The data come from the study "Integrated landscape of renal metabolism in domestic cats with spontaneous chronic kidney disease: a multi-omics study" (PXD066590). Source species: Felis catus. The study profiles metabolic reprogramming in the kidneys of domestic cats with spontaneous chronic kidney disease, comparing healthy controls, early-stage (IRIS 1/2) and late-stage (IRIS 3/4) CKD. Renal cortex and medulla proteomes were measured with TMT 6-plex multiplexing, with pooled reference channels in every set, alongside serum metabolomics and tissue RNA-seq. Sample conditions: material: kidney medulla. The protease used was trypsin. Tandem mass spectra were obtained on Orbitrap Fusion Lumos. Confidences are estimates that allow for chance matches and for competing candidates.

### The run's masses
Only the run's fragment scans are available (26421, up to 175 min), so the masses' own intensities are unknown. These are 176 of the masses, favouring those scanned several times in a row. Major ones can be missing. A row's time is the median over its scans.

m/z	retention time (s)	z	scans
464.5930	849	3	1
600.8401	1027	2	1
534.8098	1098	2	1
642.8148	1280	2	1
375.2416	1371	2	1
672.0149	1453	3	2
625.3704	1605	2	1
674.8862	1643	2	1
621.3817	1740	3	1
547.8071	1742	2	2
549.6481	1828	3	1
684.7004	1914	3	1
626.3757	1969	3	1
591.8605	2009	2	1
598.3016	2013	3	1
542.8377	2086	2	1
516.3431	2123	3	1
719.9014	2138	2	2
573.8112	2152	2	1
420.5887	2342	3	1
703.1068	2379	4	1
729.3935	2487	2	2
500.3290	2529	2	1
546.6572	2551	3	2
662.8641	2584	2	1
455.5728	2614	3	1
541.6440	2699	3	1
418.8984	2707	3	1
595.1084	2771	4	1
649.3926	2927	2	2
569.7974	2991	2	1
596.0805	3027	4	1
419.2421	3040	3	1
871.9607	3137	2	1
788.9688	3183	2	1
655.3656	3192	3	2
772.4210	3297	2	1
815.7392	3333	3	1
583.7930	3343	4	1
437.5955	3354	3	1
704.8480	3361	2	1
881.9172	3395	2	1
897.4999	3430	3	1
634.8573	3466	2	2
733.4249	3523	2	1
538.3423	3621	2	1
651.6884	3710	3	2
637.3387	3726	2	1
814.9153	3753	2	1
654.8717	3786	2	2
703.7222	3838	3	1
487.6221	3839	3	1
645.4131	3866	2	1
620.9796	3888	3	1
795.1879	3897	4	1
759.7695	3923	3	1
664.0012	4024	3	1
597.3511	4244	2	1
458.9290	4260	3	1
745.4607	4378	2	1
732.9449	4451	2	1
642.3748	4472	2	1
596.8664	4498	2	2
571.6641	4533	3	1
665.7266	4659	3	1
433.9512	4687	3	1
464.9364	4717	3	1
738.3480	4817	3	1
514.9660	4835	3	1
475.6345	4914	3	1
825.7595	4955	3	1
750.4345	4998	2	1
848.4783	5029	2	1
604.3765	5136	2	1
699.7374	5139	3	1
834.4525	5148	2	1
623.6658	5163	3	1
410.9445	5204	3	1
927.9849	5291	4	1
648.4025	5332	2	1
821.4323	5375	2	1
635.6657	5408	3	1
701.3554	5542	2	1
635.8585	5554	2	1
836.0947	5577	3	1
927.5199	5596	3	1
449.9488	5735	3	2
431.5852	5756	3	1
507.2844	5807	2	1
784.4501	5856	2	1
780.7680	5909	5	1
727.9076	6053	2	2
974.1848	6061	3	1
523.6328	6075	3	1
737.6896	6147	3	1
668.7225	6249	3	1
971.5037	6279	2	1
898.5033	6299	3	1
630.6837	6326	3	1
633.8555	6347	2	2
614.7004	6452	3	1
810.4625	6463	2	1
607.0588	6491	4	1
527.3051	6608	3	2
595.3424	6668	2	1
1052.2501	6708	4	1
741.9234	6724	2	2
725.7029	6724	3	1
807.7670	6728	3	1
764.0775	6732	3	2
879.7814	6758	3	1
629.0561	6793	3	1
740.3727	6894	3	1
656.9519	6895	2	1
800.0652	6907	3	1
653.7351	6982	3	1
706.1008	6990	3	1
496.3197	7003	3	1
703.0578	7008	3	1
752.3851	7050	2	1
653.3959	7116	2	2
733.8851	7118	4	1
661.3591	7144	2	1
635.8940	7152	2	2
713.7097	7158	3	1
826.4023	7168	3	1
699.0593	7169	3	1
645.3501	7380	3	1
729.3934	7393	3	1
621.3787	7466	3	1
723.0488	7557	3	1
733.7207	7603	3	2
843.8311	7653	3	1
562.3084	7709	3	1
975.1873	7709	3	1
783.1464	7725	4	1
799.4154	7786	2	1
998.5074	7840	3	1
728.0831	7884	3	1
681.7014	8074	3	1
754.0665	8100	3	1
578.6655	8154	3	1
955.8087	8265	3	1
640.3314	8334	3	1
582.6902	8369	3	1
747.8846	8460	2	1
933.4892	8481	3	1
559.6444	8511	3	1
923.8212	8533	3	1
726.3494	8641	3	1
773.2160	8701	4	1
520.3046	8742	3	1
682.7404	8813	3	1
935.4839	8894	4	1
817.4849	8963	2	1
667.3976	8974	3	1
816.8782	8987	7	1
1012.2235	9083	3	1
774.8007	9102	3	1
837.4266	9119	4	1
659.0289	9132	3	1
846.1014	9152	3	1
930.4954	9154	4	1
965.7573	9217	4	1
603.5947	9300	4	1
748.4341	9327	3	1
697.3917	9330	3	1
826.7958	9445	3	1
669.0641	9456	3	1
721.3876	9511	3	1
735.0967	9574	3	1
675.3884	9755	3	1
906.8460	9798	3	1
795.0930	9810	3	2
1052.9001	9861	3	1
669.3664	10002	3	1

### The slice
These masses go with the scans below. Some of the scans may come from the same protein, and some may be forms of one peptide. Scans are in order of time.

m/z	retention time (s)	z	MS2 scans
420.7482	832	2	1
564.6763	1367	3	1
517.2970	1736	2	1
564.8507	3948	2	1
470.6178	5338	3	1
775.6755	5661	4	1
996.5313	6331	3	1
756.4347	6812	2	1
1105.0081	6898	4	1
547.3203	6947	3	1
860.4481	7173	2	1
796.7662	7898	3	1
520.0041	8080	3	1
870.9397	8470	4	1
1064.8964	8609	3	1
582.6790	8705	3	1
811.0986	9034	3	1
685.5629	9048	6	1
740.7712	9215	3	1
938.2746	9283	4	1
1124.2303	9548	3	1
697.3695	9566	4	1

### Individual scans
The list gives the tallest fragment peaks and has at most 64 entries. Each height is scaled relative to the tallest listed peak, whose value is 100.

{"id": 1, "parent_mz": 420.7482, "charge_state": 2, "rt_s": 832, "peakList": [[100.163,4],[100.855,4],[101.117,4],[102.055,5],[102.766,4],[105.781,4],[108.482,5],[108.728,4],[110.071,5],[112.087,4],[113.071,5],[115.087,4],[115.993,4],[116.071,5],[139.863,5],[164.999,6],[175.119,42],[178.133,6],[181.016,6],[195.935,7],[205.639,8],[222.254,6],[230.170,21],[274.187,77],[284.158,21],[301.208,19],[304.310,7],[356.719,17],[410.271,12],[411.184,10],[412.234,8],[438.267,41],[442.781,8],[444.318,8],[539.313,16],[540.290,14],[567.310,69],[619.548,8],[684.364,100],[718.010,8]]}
What it could be: unassigned

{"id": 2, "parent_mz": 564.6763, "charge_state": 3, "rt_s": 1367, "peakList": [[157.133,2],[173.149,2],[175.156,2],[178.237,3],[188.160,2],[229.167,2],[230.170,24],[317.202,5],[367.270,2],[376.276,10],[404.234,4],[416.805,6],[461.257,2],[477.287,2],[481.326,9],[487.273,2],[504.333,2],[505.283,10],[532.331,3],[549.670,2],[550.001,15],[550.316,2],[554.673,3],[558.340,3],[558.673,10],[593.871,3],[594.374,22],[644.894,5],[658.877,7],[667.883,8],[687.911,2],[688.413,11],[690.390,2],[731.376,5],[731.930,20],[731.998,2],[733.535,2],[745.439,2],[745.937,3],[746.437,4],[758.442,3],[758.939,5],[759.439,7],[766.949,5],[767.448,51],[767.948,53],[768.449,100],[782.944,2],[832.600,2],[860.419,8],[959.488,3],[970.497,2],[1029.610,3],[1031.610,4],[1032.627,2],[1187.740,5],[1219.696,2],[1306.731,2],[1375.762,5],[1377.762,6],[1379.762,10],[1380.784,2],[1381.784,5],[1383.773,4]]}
What it could be:
#1 [TMT6plex]-SSTPEEVK[TMT6plex]K[TMT6plex] 0.99
From: ADF-H domain-containing protein (MANF, A0ABI7ZQ15)
Assigned peaks: 230.170 whole tag; 317.202 b1; 367.270 y2++; 376.276 y1; 404.234 b2; 416.805 y3++; 477.287 a3; 481.326 y4++; 487.273 b3-H2O; 505.283 b3; 558.673 parent-H2O+++; 594.374 y6++; 644.894 y7++; 658.877 b8++; 688.413 y8++; 731.376 b5; 733.535 y2; 832.600 y3; 860.419 b6; 959.488 b7; 1187.740 y6

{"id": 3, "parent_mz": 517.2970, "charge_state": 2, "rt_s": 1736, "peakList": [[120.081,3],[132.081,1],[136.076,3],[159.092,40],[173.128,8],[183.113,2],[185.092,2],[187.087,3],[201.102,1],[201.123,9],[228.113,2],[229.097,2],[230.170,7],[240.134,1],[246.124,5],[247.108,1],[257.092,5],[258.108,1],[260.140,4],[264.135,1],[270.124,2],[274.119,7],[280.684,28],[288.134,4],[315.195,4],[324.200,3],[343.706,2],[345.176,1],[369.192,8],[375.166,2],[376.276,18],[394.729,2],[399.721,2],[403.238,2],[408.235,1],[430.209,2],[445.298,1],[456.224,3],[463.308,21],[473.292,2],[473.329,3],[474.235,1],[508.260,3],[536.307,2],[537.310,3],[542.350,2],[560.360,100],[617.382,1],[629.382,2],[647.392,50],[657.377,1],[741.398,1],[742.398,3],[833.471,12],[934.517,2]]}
What it could be:
#1 VTWSPSK[TMT6plex] 0.99
From: IgA constant region (A0A291NGR8)
Assigned peaks: 159.092 W immonium; 173.128 a2; 183.113 b2-H2O; 185.092 int(SP); 201.123 b2; 230.170 whole tag; 246.124 int(WS-CO); 260.140 int(TW-CO); 270.124 int(TW-H2O); 274.119 int(WS); 288.134 int(TW); 315.195 y4-H2O++; 324.200 y4++; 369.192 b3-H2O; 375.166 int(TWS); 376.276 y1; 408.235 y5-H2O++; 445.298 y2-H2O; 456.224 b4-H2O; 463.308 y2; 474.235 b4; 542.350 y3-H2O; 560.360 y3; 629.382 y4-H2O; 647.392 y4; 833.471 y5; 934.517 y6

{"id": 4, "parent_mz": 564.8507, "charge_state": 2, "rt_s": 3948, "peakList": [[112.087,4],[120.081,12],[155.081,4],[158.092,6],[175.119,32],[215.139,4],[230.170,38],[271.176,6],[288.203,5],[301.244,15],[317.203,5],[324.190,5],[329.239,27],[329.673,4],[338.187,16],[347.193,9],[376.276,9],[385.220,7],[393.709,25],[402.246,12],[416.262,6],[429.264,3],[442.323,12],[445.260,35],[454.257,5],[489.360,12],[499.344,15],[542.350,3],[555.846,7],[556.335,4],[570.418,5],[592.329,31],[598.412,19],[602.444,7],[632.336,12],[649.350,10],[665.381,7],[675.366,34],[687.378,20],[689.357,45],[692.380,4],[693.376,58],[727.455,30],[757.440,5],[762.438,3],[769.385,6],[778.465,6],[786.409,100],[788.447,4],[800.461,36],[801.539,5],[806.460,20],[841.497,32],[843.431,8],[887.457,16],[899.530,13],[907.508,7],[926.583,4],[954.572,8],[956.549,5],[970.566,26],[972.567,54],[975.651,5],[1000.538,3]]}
What it could be:
#1 [TMT6plex]-VLGVENLR 0.99
From: Choline dehydrogenase (CHDH, A0ABI7ZAN6)
Assigned peaks: 112.087 R-NH3 immonium; 158.092 y1-NH3; 175.119 y1; 230.170 whole tag; 271.176 y2-NH3; 288.203 y2; 301.244 a1; 329.239 b1; 385.220 y3-NH3; 402.246 y3; 442.323 b2; 499.344 b3; 555.846 parent-H2O++; 556.335 parent-NH3++; 570.418 a4; 598.412 b4; 687.378 y6; 727.455 b5; 800.461 y7; 841.497 b6

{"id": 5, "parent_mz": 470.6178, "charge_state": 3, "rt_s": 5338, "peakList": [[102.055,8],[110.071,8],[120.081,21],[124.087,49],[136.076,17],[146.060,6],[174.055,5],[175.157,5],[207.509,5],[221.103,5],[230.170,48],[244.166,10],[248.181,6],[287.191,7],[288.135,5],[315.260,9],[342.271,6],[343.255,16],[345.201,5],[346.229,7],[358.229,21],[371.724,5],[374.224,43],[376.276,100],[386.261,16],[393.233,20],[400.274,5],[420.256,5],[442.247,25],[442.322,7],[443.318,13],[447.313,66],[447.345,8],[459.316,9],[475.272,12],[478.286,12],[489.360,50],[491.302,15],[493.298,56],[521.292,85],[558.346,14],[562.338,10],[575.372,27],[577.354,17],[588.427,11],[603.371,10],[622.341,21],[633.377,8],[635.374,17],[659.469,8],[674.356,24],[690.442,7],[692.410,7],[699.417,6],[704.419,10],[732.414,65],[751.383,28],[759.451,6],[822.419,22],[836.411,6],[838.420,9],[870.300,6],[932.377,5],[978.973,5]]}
What it could be:
#1 [TMT6plex]-GSTFEAVLK[TMT6plex] 0.99
From: Ras-related protein Rab (A0ABI7WV51)
Assigned peaks: 102.055 E immonium; 120.081 F immonium; 230.170 whole tag; 287.191 b1; 346.229 a2; 374.224 b2; 376.276 y1; 475.272 b3; 489.360 y2; 588.427 y3; 622.341 b4; 659.469 y4; 751.383 b5; 822.419 b6

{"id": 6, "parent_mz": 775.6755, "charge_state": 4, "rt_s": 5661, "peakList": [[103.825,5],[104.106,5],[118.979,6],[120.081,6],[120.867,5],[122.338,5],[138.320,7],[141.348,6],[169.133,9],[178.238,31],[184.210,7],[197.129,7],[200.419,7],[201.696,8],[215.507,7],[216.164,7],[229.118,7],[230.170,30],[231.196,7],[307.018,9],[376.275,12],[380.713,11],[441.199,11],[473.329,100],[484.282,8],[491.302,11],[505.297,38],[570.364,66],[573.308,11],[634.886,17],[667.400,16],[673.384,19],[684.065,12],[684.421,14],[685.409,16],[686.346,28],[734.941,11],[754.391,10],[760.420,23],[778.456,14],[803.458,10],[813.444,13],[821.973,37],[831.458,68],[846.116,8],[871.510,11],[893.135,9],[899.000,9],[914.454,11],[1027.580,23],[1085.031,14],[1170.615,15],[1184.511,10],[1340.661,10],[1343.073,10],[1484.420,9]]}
What it could be:
#1 [TMT6plex]-FQPASAPVEDSVSSTVEPK[TMT6plex]PDPK[TMT6plex] 0.99
From: TOG domain-containing protein (CKAP5, A0ABI7XVF3)
Assigned peaks: 120.081 F immonium; 169.133 int(PV-CO); 197.129 int(PV); 229.118 int(VE); 230.170 whole tag; 376.275 y1; 441.199 int(PVED); 473.329 y2; 505.297 b2; 570.364 y6++; 634.886 y7++; 667.400 y4-H2O; 673.384 b4; 684.421 y8++; 685.409 y4; 734.941 y9++; 760.420 b5; 778.456 y10++; 803.458 a6; 813.444 b6-H2O; 821.973 y11++; 831.458 b6; 871.510 y12++; 1027.580 b8; 1340.661 b11-H2O

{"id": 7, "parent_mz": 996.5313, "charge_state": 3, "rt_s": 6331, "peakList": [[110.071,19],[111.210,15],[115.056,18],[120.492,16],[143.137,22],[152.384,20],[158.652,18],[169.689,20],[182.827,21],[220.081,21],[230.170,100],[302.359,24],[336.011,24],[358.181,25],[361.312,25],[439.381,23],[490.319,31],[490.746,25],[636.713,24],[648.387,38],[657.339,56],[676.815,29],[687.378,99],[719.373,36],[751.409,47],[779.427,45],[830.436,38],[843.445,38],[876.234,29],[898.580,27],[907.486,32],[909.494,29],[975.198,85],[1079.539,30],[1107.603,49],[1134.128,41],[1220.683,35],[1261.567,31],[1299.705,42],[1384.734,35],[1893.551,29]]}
What it could be:
#1 [TMT6plex]-M[Oxidation]QTDK[TMT6plex]PFDQTTISLQMGTNK[TMT6plex] 0.90
From: Calponin (CNN3, A0ABI7Y7Y3)
Assigned peaks: 230.170 whole tag; 490.319 y2; 648.387 y4; 657.339 b4-CH4SO; 719.373 b8++; 779.427 y5; 907.486 y6; 975.198 parent-CH4SO+++; 1107.603 y8; 1134.128 y16++; 1220.683 y9

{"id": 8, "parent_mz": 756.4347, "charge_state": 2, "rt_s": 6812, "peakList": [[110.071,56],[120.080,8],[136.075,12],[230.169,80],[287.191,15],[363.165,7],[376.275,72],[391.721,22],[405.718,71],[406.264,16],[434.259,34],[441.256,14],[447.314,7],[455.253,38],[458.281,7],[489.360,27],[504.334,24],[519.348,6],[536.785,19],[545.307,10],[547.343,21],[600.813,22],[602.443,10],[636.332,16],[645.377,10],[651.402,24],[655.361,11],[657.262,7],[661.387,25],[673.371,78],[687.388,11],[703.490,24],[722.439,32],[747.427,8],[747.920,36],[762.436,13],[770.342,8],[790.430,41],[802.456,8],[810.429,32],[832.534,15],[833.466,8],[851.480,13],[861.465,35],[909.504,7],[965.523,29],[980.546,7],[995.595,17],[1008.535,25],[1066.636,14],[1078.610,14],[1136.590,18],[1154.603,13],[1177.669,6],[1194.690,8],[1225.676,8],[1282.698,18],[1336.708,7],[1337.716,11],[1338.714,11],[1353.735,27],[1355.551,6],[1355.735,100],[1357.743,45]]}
What it could be:
#1 [TMT6plex]-GFLNEAFQK[TMT6plex] 0.99
From: AB hydrolase-1 domain-containing protein (EPHX2, A0ABI7ZL20)
Assigned peaks: 120.080 F immonium; 230.169 whole tag; 287.191 b1; 376.275 y1; 406.264 a2; 434.259 b2; 504.334 y2; 519.348 a3; 547.343 b3; 651.402 y3; 661.387 b4; 722.439 y4; 747.427 parent-H2O++; 747.920 parent-NH3++; 762.436 a5; 790.430 b5; 833.466 y5-H2O; 851.480 y5; 861.465 b6; 965.523 y6; 980.546 a7; 1008.535 b7; 1078.610 y7; 1136.590 b8; 1225.676 y8

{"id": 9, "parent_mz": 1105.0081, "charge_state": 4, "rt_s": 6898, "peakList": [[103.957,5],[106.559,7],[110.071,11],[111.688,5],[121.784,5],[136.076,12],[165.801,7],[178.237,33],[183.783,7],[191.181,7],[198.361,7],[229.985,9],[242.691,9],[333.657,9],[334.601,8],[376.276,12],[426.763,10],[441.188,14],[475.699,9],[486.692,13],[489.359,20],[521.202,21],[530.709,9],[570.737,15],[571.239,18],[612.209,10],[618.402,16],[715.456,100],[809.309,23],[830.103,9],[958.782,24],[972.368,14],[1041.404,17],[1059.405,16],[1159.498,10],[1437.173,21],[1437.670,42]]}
What it could be:
#1 [TMT6plex]-DSC[Carbamidomethyl]GC[Carbamidomethyl]YSVSSVLPGC[Carbamidomethyl]AEPWNRGENFSC[Carbamidomethyl]TASHPELK[TMT6plex] 0.90
From: IgA constant region (A0A291NGR8)
Assigned peaks: 110.071 H immonium; 136.076 Y immonium; 376.276 y1; 426.763 y5++; 489.359 y2; 618.402 y3; 715.456 y4; 809.309 b5; 972.368 b6; 1041.404 b7-H2O; 1059.405 b7; 1437.173 y23++; 1437.670 y23++ isotope

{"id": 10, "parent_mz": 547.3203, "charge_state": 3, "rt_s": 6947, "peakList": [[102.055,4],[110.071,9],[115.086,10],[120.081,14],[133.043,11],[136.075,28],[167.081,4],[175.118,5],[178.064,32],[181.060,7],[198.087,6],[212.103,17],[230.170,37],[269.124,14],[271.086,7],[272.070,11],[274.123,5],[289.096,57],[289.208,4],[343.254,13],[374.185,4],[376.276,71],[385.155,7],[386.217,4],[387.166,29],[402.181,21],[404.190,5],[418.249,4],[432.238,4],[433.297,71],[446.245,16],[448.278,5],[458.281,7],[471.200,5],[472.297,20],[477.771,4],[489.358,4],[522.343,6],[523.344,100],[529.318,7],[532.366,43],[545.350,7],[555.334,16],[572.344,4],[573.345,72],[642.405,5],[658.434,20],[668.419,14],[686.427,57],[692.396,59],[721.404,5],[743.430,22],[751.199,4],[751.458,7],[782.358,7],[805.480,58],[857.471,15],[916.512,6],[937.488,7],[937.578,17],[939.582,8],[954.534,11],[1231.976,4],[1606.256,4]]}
What it could be:
#1 [TMT6plex]-IETIPNGYFK[TMT6plex] 0.99
From: LRRNT domain-containing protein (PRELP, A0ABI7XYS0)
Assigned peaks: 102.055 E immonium; 120.081 F immonium; 136.075 Y immonium; 212.103 int(PN); 230.170 whole tag; 269.124 int(PNG); 343.254 b1; 376.276 y1; 472.297 b2; 477.771 y6++; 523.344 y2; 545.350 a3; 555.334 b3-H2O; 573.345 b3; 658.434 a4; 668.419 b4-H2O; 686.427 b4; 743.430 y4; 857.471 y5

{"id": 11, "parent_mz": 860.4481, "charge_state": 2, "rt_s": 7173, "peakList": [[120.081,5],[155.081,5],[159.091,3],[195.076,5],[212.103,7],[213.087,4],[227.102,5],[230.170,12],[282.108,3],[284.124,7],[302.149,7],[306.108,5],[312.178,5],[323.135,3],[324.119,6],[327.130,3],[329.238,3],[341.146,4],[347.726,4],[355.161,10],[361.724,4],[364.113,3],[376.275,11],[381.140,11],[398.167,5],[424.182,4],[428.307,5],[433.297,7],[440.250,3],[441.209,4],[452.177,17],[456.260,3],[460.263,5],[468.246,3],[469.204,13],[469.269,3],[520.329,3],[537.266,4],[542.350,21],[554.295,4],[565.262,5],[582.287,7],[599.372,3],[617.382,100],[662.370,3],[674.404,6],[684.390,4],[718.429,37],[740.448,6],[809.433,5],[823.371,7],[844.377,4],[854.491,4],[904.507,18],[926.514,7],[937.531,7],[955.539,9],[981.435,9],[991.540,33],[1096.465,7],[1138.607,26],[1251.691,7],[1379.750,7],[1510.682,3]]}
What it could be:
#1 NPEGALFSWTPSGK[TMT6plex] 0.99
From: IgA constant region (A0A291NGR8)
Assigned peaks: 120.081 F immonium; 159.091 W immonium; 195.076 b2-NH3; 212.103 b2; 227.102 int(PE); 230.170 whole tag; 284.124 int(PEG); 323.135 b3-H2O; 324.119 b3-NH3; 341.146 b3; 355.161 int(PEGA); 376.275 y1; 381.140 b4-NH3; 398.167 b4; 433.297 y2; 441.209 a5; 452.177 b5-NH3; 468.246 int(PEGAL); 469.204 b5; 520.329 y3; 554.295 a6; 565.262 b6-NH3; 582.287 b6; 599.372 y4-H2O; 617.382 y4; 718.429 y5; 904.507 y6; 991.540 y7; 1138.607 y8; 1251.691 y9; 1379.750 y11

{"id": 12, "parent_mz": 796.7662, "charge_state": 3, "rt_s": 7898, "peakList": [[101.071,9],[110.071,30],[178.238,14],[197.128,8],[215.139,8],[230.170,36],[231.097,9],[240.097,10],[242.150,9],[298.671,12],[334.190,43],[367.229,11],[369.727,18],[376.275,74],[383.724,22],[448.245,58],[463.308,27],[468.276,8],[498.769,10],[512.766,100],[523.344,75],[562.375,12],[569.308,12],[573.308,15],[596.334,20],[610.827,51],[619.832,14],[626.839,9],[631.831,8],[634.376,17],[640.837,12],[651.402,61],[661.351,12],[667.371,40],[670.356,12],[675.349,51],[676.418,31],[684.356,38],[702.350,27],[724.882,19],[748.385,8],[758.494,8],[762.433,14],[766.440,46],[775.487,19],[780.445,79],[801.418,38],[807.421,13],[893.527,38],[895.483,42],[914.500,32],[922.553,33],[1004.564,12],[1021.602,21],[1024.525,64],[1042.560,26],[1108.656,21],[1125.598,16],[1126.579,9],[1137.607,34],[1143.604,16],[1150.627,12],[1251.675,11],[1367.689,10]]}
What it could be:
#1 [TMT6plex]-HTQAVEELTEQLEQFK[TMT6plex] 0.99
From: Myosin heavy chain 11 (MYH11, A0ABI7XPR3)
Assigned peaks: 101.071 Q immonium; 110.071 H immonium; 197.128 int(LT-H2O); 215.139 int(LT); 230.170 whole tag; 231.097 int(TE); 242.150 int(QL); 298.671 b3++; 334.190 b4++; 367.229 b1; 376.275 y1; 383.724 b5++; 448.245 b6++; 468.276 b2; 512.766 b7++; 523.344 y2; 569.308 b8++; 596.334 b3; 610.827 b9-H2O++; 619.832 b9++; 634.376 y3-NH3; 651.402 y3; 667.371 b4; 675.349 b10-H2O++; 684.356 b10++; 748.385 b11++; 762.433 y4-H2O; 766.440 b5; 780.445 y4; 893.527 y5; 895.483 b6; 1004.564 y6-NH3; 1024.525 b7; 1137.607 b8; 1150.627 y7; 1251.675 y8; 1367.689 b10

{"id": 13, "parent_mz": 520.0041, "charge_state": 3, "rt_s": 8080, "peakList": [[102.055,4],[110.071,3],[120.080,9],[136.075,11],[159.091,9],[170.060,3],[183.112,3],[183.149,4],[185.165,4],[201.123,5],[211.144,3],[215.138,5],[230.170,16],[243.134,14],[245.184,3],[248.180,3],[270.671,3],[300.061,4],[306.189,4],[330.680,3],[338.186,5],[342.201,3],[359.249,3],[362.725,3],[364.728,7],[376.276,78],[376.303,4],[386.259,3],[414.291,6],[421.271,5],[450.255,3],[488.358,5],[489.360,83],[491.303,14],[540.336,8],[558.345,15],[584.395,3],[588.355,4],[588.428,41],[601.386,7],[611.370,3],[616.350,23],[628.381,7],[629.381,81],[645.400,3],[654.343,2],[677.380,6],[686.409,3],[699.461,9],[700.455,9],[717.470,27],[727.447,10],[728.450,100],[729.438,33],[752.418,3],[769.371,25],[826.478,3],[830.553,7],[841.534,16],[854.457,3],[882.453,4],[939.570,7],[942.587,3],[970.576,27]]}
What it could be: not identified

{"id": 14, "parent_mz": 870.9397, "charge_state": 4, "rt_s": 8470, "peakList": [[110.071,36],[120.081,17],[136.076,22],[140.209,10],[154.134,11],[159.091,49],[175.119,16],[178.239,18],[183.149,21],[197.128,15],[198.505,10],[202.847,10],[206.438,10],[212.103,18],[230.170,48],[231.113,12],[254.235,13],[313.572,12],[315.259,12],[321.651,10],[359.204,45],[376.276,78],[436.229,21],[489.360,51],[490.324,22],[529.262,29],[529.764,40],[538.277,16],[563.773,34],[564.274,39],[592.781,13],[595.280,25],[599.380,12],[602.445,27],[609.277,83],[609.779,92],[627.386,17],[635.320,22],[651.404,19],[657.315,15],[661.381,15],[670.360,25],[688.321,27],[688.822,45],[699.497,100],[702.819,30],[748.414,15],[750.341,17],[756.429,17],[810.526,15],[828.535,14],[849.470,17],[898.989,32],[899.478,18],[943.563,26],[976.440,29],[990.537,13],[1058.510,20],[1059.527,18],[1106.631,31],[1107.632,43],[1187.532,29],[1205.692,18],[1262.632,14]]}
What it could be:
#1 [TMT6plex]-GFQVSLSIYALHHNPNVWPNPEEFDPSR at M+1 0.80
#2 something unlisted 0.20
From: Cytochrome P450 family 4 subfamily A member 11 (CYP4A11, A0ABI7ZPL5), if the peptide is right
Assigned peaks: 110.071 H immonium; 120.081 F immonium; 136.076 Y immonium; 159.091 W immonium; 175.119 y1; 230.170 whole tag; 359.204 y3; 661.381 b4; 748.414 b5; 750.341 y6; 898.989 b14++; 976.440 y8; 1187.532 y10

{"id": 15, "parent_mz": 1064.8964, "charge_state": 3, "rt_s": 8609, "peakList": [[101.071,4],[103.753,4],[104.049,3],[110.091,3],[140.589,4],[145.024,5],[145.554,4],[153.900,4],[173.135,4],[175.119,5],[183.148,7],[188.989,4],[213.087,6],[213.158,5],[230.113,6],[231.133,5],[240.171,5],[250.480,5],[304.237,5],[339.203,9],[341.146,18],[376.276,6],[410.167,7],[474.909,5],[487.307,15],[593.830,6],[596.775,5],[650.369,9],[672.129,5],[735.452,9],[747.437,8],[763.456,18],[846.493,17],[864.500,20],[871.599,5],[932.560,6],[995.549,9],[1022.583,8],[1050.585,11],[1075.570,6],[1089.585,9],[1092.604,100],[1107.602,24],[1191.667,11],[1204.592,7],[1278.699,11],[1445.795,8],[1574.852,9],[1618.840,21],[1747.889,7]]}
What it could be:
#1 EK[TMT6plex]YLTWGPLQEPDQSVPTFATTSVLR 0.95
From: IgA constant region (A0A291NGR8)
Assigned peaks: 101.071 Q immonium; 175.119 y1; 213.087 int(PD); 213.158 int(VL); 339.203 int(PLQ); 341.146 int(PDQ); 487.307 b2; 593.830 b8-H2O++; 650.369 b3; 747.437 y7; 763.456 b4; 846.493 b5-H2O; 864.500 b5; 995.549 y9; 1022.583 a6; 1050.585 b6; 1075.570 y10-NH3; 1089.585 b7-H2O; 1092.604 y10; 1107.602 b7; 1191.667 y11; 1278.699 y12; 1445.795 b10; 1574.852 b11; 1618.840 y15; 1747.889 y16

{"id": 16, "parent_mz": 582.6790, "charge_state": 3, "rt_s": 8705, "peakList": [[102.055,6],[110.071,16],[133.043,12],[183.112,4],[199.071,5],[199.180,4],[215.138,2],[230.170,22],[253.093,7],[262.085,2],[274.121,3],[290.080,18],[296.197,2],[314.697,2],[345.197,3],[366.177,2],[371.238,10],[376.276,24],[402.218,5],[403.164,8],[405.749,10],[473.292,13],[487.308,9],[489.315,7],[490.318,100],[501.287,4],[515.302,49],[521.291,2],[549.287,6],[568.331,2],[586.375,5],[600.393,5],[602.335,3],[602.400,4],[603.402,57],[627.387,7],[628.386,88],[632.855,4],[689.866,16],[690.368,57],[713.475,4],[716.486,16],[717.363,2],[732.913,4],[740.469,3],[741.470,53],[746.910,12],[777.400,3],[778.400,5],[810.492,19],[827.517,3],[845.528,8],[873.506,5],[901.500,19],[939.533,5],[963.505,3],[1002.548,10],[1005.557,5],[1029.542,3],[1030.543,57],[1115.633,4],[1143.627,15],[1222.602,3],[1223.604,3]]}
What it could be:
#1 [TMT6plex]-DGIILC[Carbamidomethyl]ELINK[TMT6plex] 0.99
From: Calponin (CNN3, A0ABI7Y7Y3)
Assigned peaks: 102.055 E immonium; 133.043 C(cam) immonium; 230.170 whole tag; 262.085 int(C[Carbamidomethyl]E-CO); 274.121 int(LC[Carbamidomethyl]); 290.080 int(C[Carbamidomethyl]E); 345.197 b1; 376.276 y1; 402.218 b2; 403.164 int(LC[Carbamidomethyl]E); 473.292 y2-NH3; 487.308 a3; 490.318 y2; 515.302 b3; 586.375 y3-NH3; 600.393 a4; 603.402 y3; 628.386 b4; 713.475 a5; 716.486 y4; 741.470 b5; 827.517 y5-H2O; 845.528 y5; 873.506 a6; 901.500 b6; 1002.548 a7; 1005.557 y6; 1030.543 b7; 1115.633 a8; 1143.627 b8

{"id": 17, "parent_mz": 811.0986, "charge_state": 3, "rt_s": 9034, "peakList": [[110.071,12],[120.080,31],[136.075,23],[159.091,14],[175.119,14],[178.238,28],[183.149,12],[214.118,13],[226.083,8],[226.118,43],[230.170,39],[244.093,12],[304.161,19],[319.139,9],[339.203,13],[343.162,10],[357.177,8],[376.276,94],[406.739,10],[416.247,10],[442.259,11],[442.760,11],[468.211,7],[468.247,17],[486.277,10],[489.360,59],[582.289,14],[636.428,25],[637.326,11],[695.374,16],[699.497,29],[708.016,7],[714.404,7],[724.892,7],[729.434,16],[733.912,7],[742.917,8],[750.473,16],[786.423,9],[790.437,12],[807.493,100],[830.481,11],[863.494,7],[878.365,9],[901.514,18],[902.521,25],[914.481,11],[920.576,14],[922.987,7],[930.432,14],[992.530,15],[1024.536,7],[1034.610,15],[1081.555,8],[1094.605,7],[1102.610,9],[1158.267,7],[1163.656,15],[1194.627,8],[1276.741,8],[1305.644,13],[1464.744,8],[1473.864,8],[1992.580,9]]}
What it could be:
#1 VNESSLNWPQLENIGNFIK[TMT6plex] 0.99
From: Calponin (CNN3, A0ABI7Y7Y3)
Assigned peaks: 120.080 F immonium; 159.091 W immonium; 214.118 b2; 226.083 int(NE-H2O); 226.118 int(PQ); 230.170 whole tag; 244.093 int(NE); 319.139 int(GNF); 339.203 int(PQL); 343.162 b3; 357.177 int(LEN); 376.276 y1; 468.247 int(PQLE); 489.360 y2; 582.289 int(PQLEN); 636.428 y3; 695.374 int(PQLENI); 742.917 y11-NH3++; 750.473 y4; 807.493 y5; 920.576 y6; 930.432 b8; 1034.610 y7; 1163.656 y8; 1276.741 y9

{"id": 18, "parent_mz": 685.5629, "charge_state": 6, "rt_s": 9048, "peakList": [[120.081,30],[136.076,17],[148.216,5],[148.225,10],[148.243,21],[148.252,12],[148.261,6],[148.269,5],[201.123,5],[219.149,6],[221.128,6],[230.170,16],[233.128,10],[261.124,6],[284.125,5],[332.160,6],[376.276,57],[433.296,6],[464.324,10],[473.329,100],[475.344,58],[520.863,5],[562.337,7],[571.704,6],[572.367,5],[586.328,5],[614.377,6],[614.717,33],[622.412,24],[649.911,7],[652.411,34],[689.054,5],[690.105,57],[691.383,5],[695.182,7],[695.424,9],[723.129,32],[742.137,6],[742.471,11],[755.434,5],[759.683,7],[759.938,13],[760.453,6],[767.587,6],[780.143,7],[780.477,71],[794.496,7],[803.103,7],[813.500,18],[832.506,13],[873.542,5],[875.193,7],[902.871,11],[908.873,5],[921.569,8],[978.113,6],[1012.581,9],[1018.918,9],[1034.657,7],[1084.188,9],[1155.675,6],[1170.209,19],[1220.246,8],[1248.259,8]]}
What it could be:
#1 [TMT6plex]-K[TMT6plex]NIILEEGK[TMT6plex]EILVGDVGQTVDDPYATFVK[TMT6plex] at M+1 0.99
From: ADF-H domain-containing protein (MANF, A0ABI7ZQ15)
Assigned peaks: 120.081 F immonium; 136.076 Y immonium; 201.123 int(TV); 230.170 whole tag; 233.128 int(PY-CO); 261.124 int(PY); 332.160 int(PYA); 376.276 y1; 464.324 b4++; 475.344 y2; 520.863 b5++; 571.704 b9+++; 614.717 b10+++; 622.412 y3; 649.911 b7++; 652.411 b11+++; 690.105 b12+++; 723.129 b13+++; 742.137 b14+++; 742.471 b14+++ isotope; 780.477 b15+++; 794.496 y5; 813.500 b16+++; 832.506 b17+++; 875.193 b18+++; 908.873 b19+++; 921.569 b10++; 978.113 b11++; 1034.657 b12++; 1084.188 b13++; 1170.209 b15++; 1248.259 b17++

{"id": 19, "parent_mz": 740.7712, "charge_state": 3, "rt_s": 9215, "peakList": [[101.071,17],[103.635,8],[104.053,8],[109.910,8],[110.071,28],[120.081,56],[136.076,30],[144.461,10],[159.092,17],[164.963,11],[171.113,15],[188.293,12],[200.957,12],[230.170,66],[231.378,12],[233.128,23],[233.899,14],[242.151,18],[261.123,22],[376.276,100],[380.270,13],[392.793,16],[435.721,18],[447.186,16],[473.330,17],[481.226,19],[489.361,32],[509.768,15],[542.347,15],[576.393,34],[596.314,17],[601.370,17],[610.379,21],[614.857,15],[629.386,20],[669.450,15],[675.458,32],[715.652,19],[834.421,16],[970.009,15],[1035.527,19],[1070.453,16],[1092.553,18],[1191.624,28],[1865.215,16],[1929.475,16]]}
What it could be:
#1 [TMT6plex]-AAAVSSGFDGVIQLVSLK[TMT6plex] 0.99
From: Agrin (AGRN, A0ABI7YBZ4)
Assigned peaks: 101.071 Q immonium; 120.081 F immonium; 230.170 whole tag; 242.151 int(AAV); 376.276 y1; 489.361 y2; 542.347 b4; 576.393 y3; 629.386 b5; 675.458 y4; 1035.527 b9; 1092.553 b10; 1191.624 b11

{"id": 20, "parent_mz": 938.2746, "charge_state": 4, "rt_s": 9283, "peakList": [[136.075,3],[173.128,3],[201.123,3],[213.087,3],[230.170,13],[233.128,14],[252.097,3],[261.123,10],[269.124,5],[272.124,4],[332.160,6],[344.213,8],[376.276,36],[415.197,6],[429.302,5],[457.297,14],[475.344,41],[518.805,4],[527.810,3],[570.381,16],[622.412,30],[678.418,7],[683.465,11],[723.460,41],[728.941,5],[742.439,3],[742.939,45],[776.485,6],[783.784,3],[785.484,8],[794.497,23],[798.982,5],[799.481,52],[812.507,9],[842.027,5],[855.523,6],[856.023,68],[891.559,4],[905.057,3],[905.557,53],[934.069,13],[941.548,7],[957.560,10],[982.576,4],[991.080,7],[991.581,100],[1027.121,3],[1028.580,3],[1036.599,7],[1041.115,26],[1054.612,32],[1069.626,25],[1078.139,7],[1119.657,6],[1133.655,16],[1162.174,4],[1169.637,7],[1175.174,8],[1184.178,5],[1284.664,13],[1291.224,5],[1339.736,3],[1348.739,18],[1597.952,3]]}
What it could be:
#1 [TMT6plex]-NIILEEGK[TMT6plex]EILVGDVGQTVDDPYATFVK[TMT6plex] 0.99
From: ADF-H domain-containing protein (MANF, A0ABI7ZQ15)
Assigned peaks: 136.075 Y immonium; 173.128 int(TV-CO); 201.123 int(TV); 213.087 int(DP); 230.170 whole tag; 233.128 int(PY-CO); 261.123 int(PY); 272.124 int(VGD); 332.160 int(PYA); 344.213 b1; 376.276 y1; 429.302 a2; 457.297 b2; 475.344 y2; 518.805 y7-H2O++; 527.810 y7++; 570.381 b3; 622.412 y3; 678.418 b8++; 683.465 b4; 723.460 y4; 742.939 b9++; 776.485 y5-H2O; 794.497 y5; 799.481 b10++; 812.507 b5; 856.023 b11++; 905.557 b12++; 934.069 b13++; 941.548 b6; 957.560 y6; 982.576 b14-H2O++; 991.581 b14++; 1036.599 y7-H2O; 1041.115 b15++; 1054.612 y7; 1069.626 b16++; 1133.655 b17++; 1169.637 y8; 1175.174 b18-H2O++; 1184.178 b18++; 1284.664 y9; 1291.224 b20++; 1339.736 b21-H2O++; 1348.739 b21++; 1597.952 b10

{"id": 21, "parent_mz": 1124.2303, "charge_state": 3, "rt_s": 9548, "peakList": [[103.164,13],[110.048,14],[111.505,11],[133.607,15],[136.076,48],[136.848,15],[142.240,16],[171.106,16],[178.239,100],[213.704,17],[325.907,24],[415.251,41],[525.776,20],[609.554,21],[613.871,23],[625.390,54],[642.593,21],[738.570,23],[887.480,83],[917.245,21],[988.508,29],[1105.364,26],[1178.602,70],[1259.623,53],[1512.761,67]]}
What it could be:
#1 [TMT6plex]-ANPIFDYQLYFQEPGVAEAELEQNLSR 0.90
From: AB hydrolase-1 domain-containing protein (EPHX2, A0ABI7ZL20)
Assigned peaks: 136.076 Y immonium; 415.251 b2; 625.390 b4; 887.480 b6; 988.508 y8; 1178.602 b8; 1259.623 y11; 1512.761 y14

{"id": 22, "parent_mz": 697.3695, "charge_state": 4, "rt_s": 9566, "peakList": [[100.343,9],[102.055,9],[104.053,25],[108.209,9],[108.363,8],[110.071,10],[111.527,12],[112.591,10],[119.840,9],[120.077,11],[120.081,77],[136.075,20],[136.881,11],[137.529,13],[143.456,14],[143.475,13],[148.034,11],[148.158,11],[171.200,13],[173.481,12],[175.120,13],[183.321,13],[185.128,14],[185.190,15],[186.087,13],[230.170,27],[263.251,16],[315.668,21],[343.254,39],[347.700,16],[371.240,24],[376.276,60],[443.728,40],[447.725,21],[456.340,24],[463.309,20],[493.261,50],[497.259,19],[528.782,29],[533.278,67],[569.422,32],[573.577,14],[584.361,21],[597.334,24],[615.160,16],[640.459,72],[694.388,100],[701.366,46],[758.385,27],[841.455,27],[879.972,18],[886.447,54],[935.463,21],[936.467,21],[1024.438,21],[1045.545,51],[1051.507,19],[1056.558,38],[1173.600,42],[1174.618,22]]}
What it could be:
#1 [TMT6plex]-TSDPAGQVAIAC[Carbamidomethyl]LVQGFFPPEPVR at M+1 0.99
From: IgA constant region (A0A291NGR8)
Assigned peaks: 102.055 E immonium; 120.081 F immonium; 175.120 y1; 230.170 whole tag; 347.700 y6++; 371.240 y3; 533.278 b3; 597.334 y5; 694.388 y6; 701.366 b5; 758.385 b6; 841.455 y7; 886.447 b7; 1045.545 y9; 1056.558 b9; 1173.600 y10

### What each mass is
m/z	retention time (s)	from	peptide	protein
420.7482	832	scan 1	no label	-
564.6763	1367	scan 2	[TMT6plex]-SSTPEEVK[TMT6plex]K[TMT6plex]	MANF
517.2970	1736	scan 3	VTWSPSK[TMT6plex]	IgA constant region (A0A291NGR8)
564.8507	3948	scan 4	[TMT6plex]-VLGVENLR	CHDH
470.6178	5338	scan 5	[TMT6plex]-GSTFEAVLK[TMT6plex]	Ras-related protein Rab (A0ABI7WV51)
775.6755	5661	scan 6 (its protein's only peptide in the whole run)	[TMT6plex]-FQPASAPVEDSVSSTVEPK[TMT6plex]PDPK[TMT6plex]	CKAP5 (rests on one peptide)
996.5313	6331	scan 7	[TMT6plex]-M[Oxidation]QTDK[TMT6plex]PFDQTTISLQMGTNK[TMT6plex]	CNN3
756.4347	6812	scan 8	[TMT6plex]-GFLNEAFQK[TMT6plex]	EPHX2
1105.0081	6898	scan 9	[TMT6plex]-DSC[Carbamidomethyl]GC[Carbamidomethyl]YSVSSVLPGC[Carbamidomethyl]AEPWNRGENFSC[Carbamidomethyl]TASHPELK[TMT6plex]	IgA constant region (A0A291NGR8)
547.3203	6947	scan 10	[TMT6plex]-IETIPNGYFK[TMT6plex]	PRELP
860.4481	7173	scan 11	NPEGALFSWTPSGK[TMT6plex]	IgA constant region (A0A291NGR8)
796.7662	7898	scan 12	[TMT6plex]-HTQAVEELTEQLEQFK[TMT6plex]	MYH11
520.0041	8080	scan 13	no label	-
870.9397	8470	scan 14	[TMT6plex]-GFQVSLSIYALHHNPNVWPNPEEFDPSR at M+1 (uncertain)	CYP4A11, if the peptide is right
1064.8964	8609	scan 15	EK[TMT6plex]YLTWGPLQEPDQSVPTFATTSVLR	IgA constant region (A0A291NGR8)
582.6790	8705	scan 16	[TMT6plex]-DGIILC[Carbamidomethyl]ELINK[TMT6plex]	CNN3
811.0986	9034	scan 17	VNESSLNWPQLENIGNFIK[TMT6plex]	CNN3
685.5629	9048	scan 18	[TMT6plex]-K[TMT6plex]NIILEEGK[TMT6plex]EILVGDVGQTVDDPYATFVK[TMT6plex] at M+1	MANF
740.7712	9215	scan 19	[TMT6plex]-AAAVSSGFDGVIQLVSLK[TMT6plex]	AGRN
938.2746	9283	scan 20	[TMT6plex]-NIILEEGK[TMT6plex]EILVGDVGQTVDDPYATFVK[TMT6plex]	MANF
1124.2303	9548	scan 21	[TMT6plex]-ANPIFDYQLYFQEPGVAEAELEQNLSR	EPHX2
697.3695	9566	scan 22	[TMT6plex]-TSDPAGQVAIAC[Carbamidomethyl]LVQGFFPPEPVR at M+1	IgA constant region (A0A291NGR8)

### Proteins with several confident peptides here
- Scans 2, 18 and 20: 3 peptides of ADF-H domain-containing protein (MANF, A0ABI7ZQ15). These scans cover residues 67-75 and 89-117 of its 210 residues.
- Scans 3, 9, 11, 15 and 22: 5 peptides of IgA constant region (A0A291NGR8). These scans cover residues 56-86, 185-198, 209-243 and 306-331 of its 385 residues.
- Scans 7, 16 and 17: 3 peptides of Calponin (CNN3, A0ABI7Y7Y3). These scans cover residues 117-127, 136-154 and 256-275 of its 392 residues.
- Scans 8 and 21: 2 peptides of AB hydrolase-1 domain-containing protein (EPHX2, A0ABI7ZL20). These scans cover residues 35-43 and 376-402 of its 554 residues.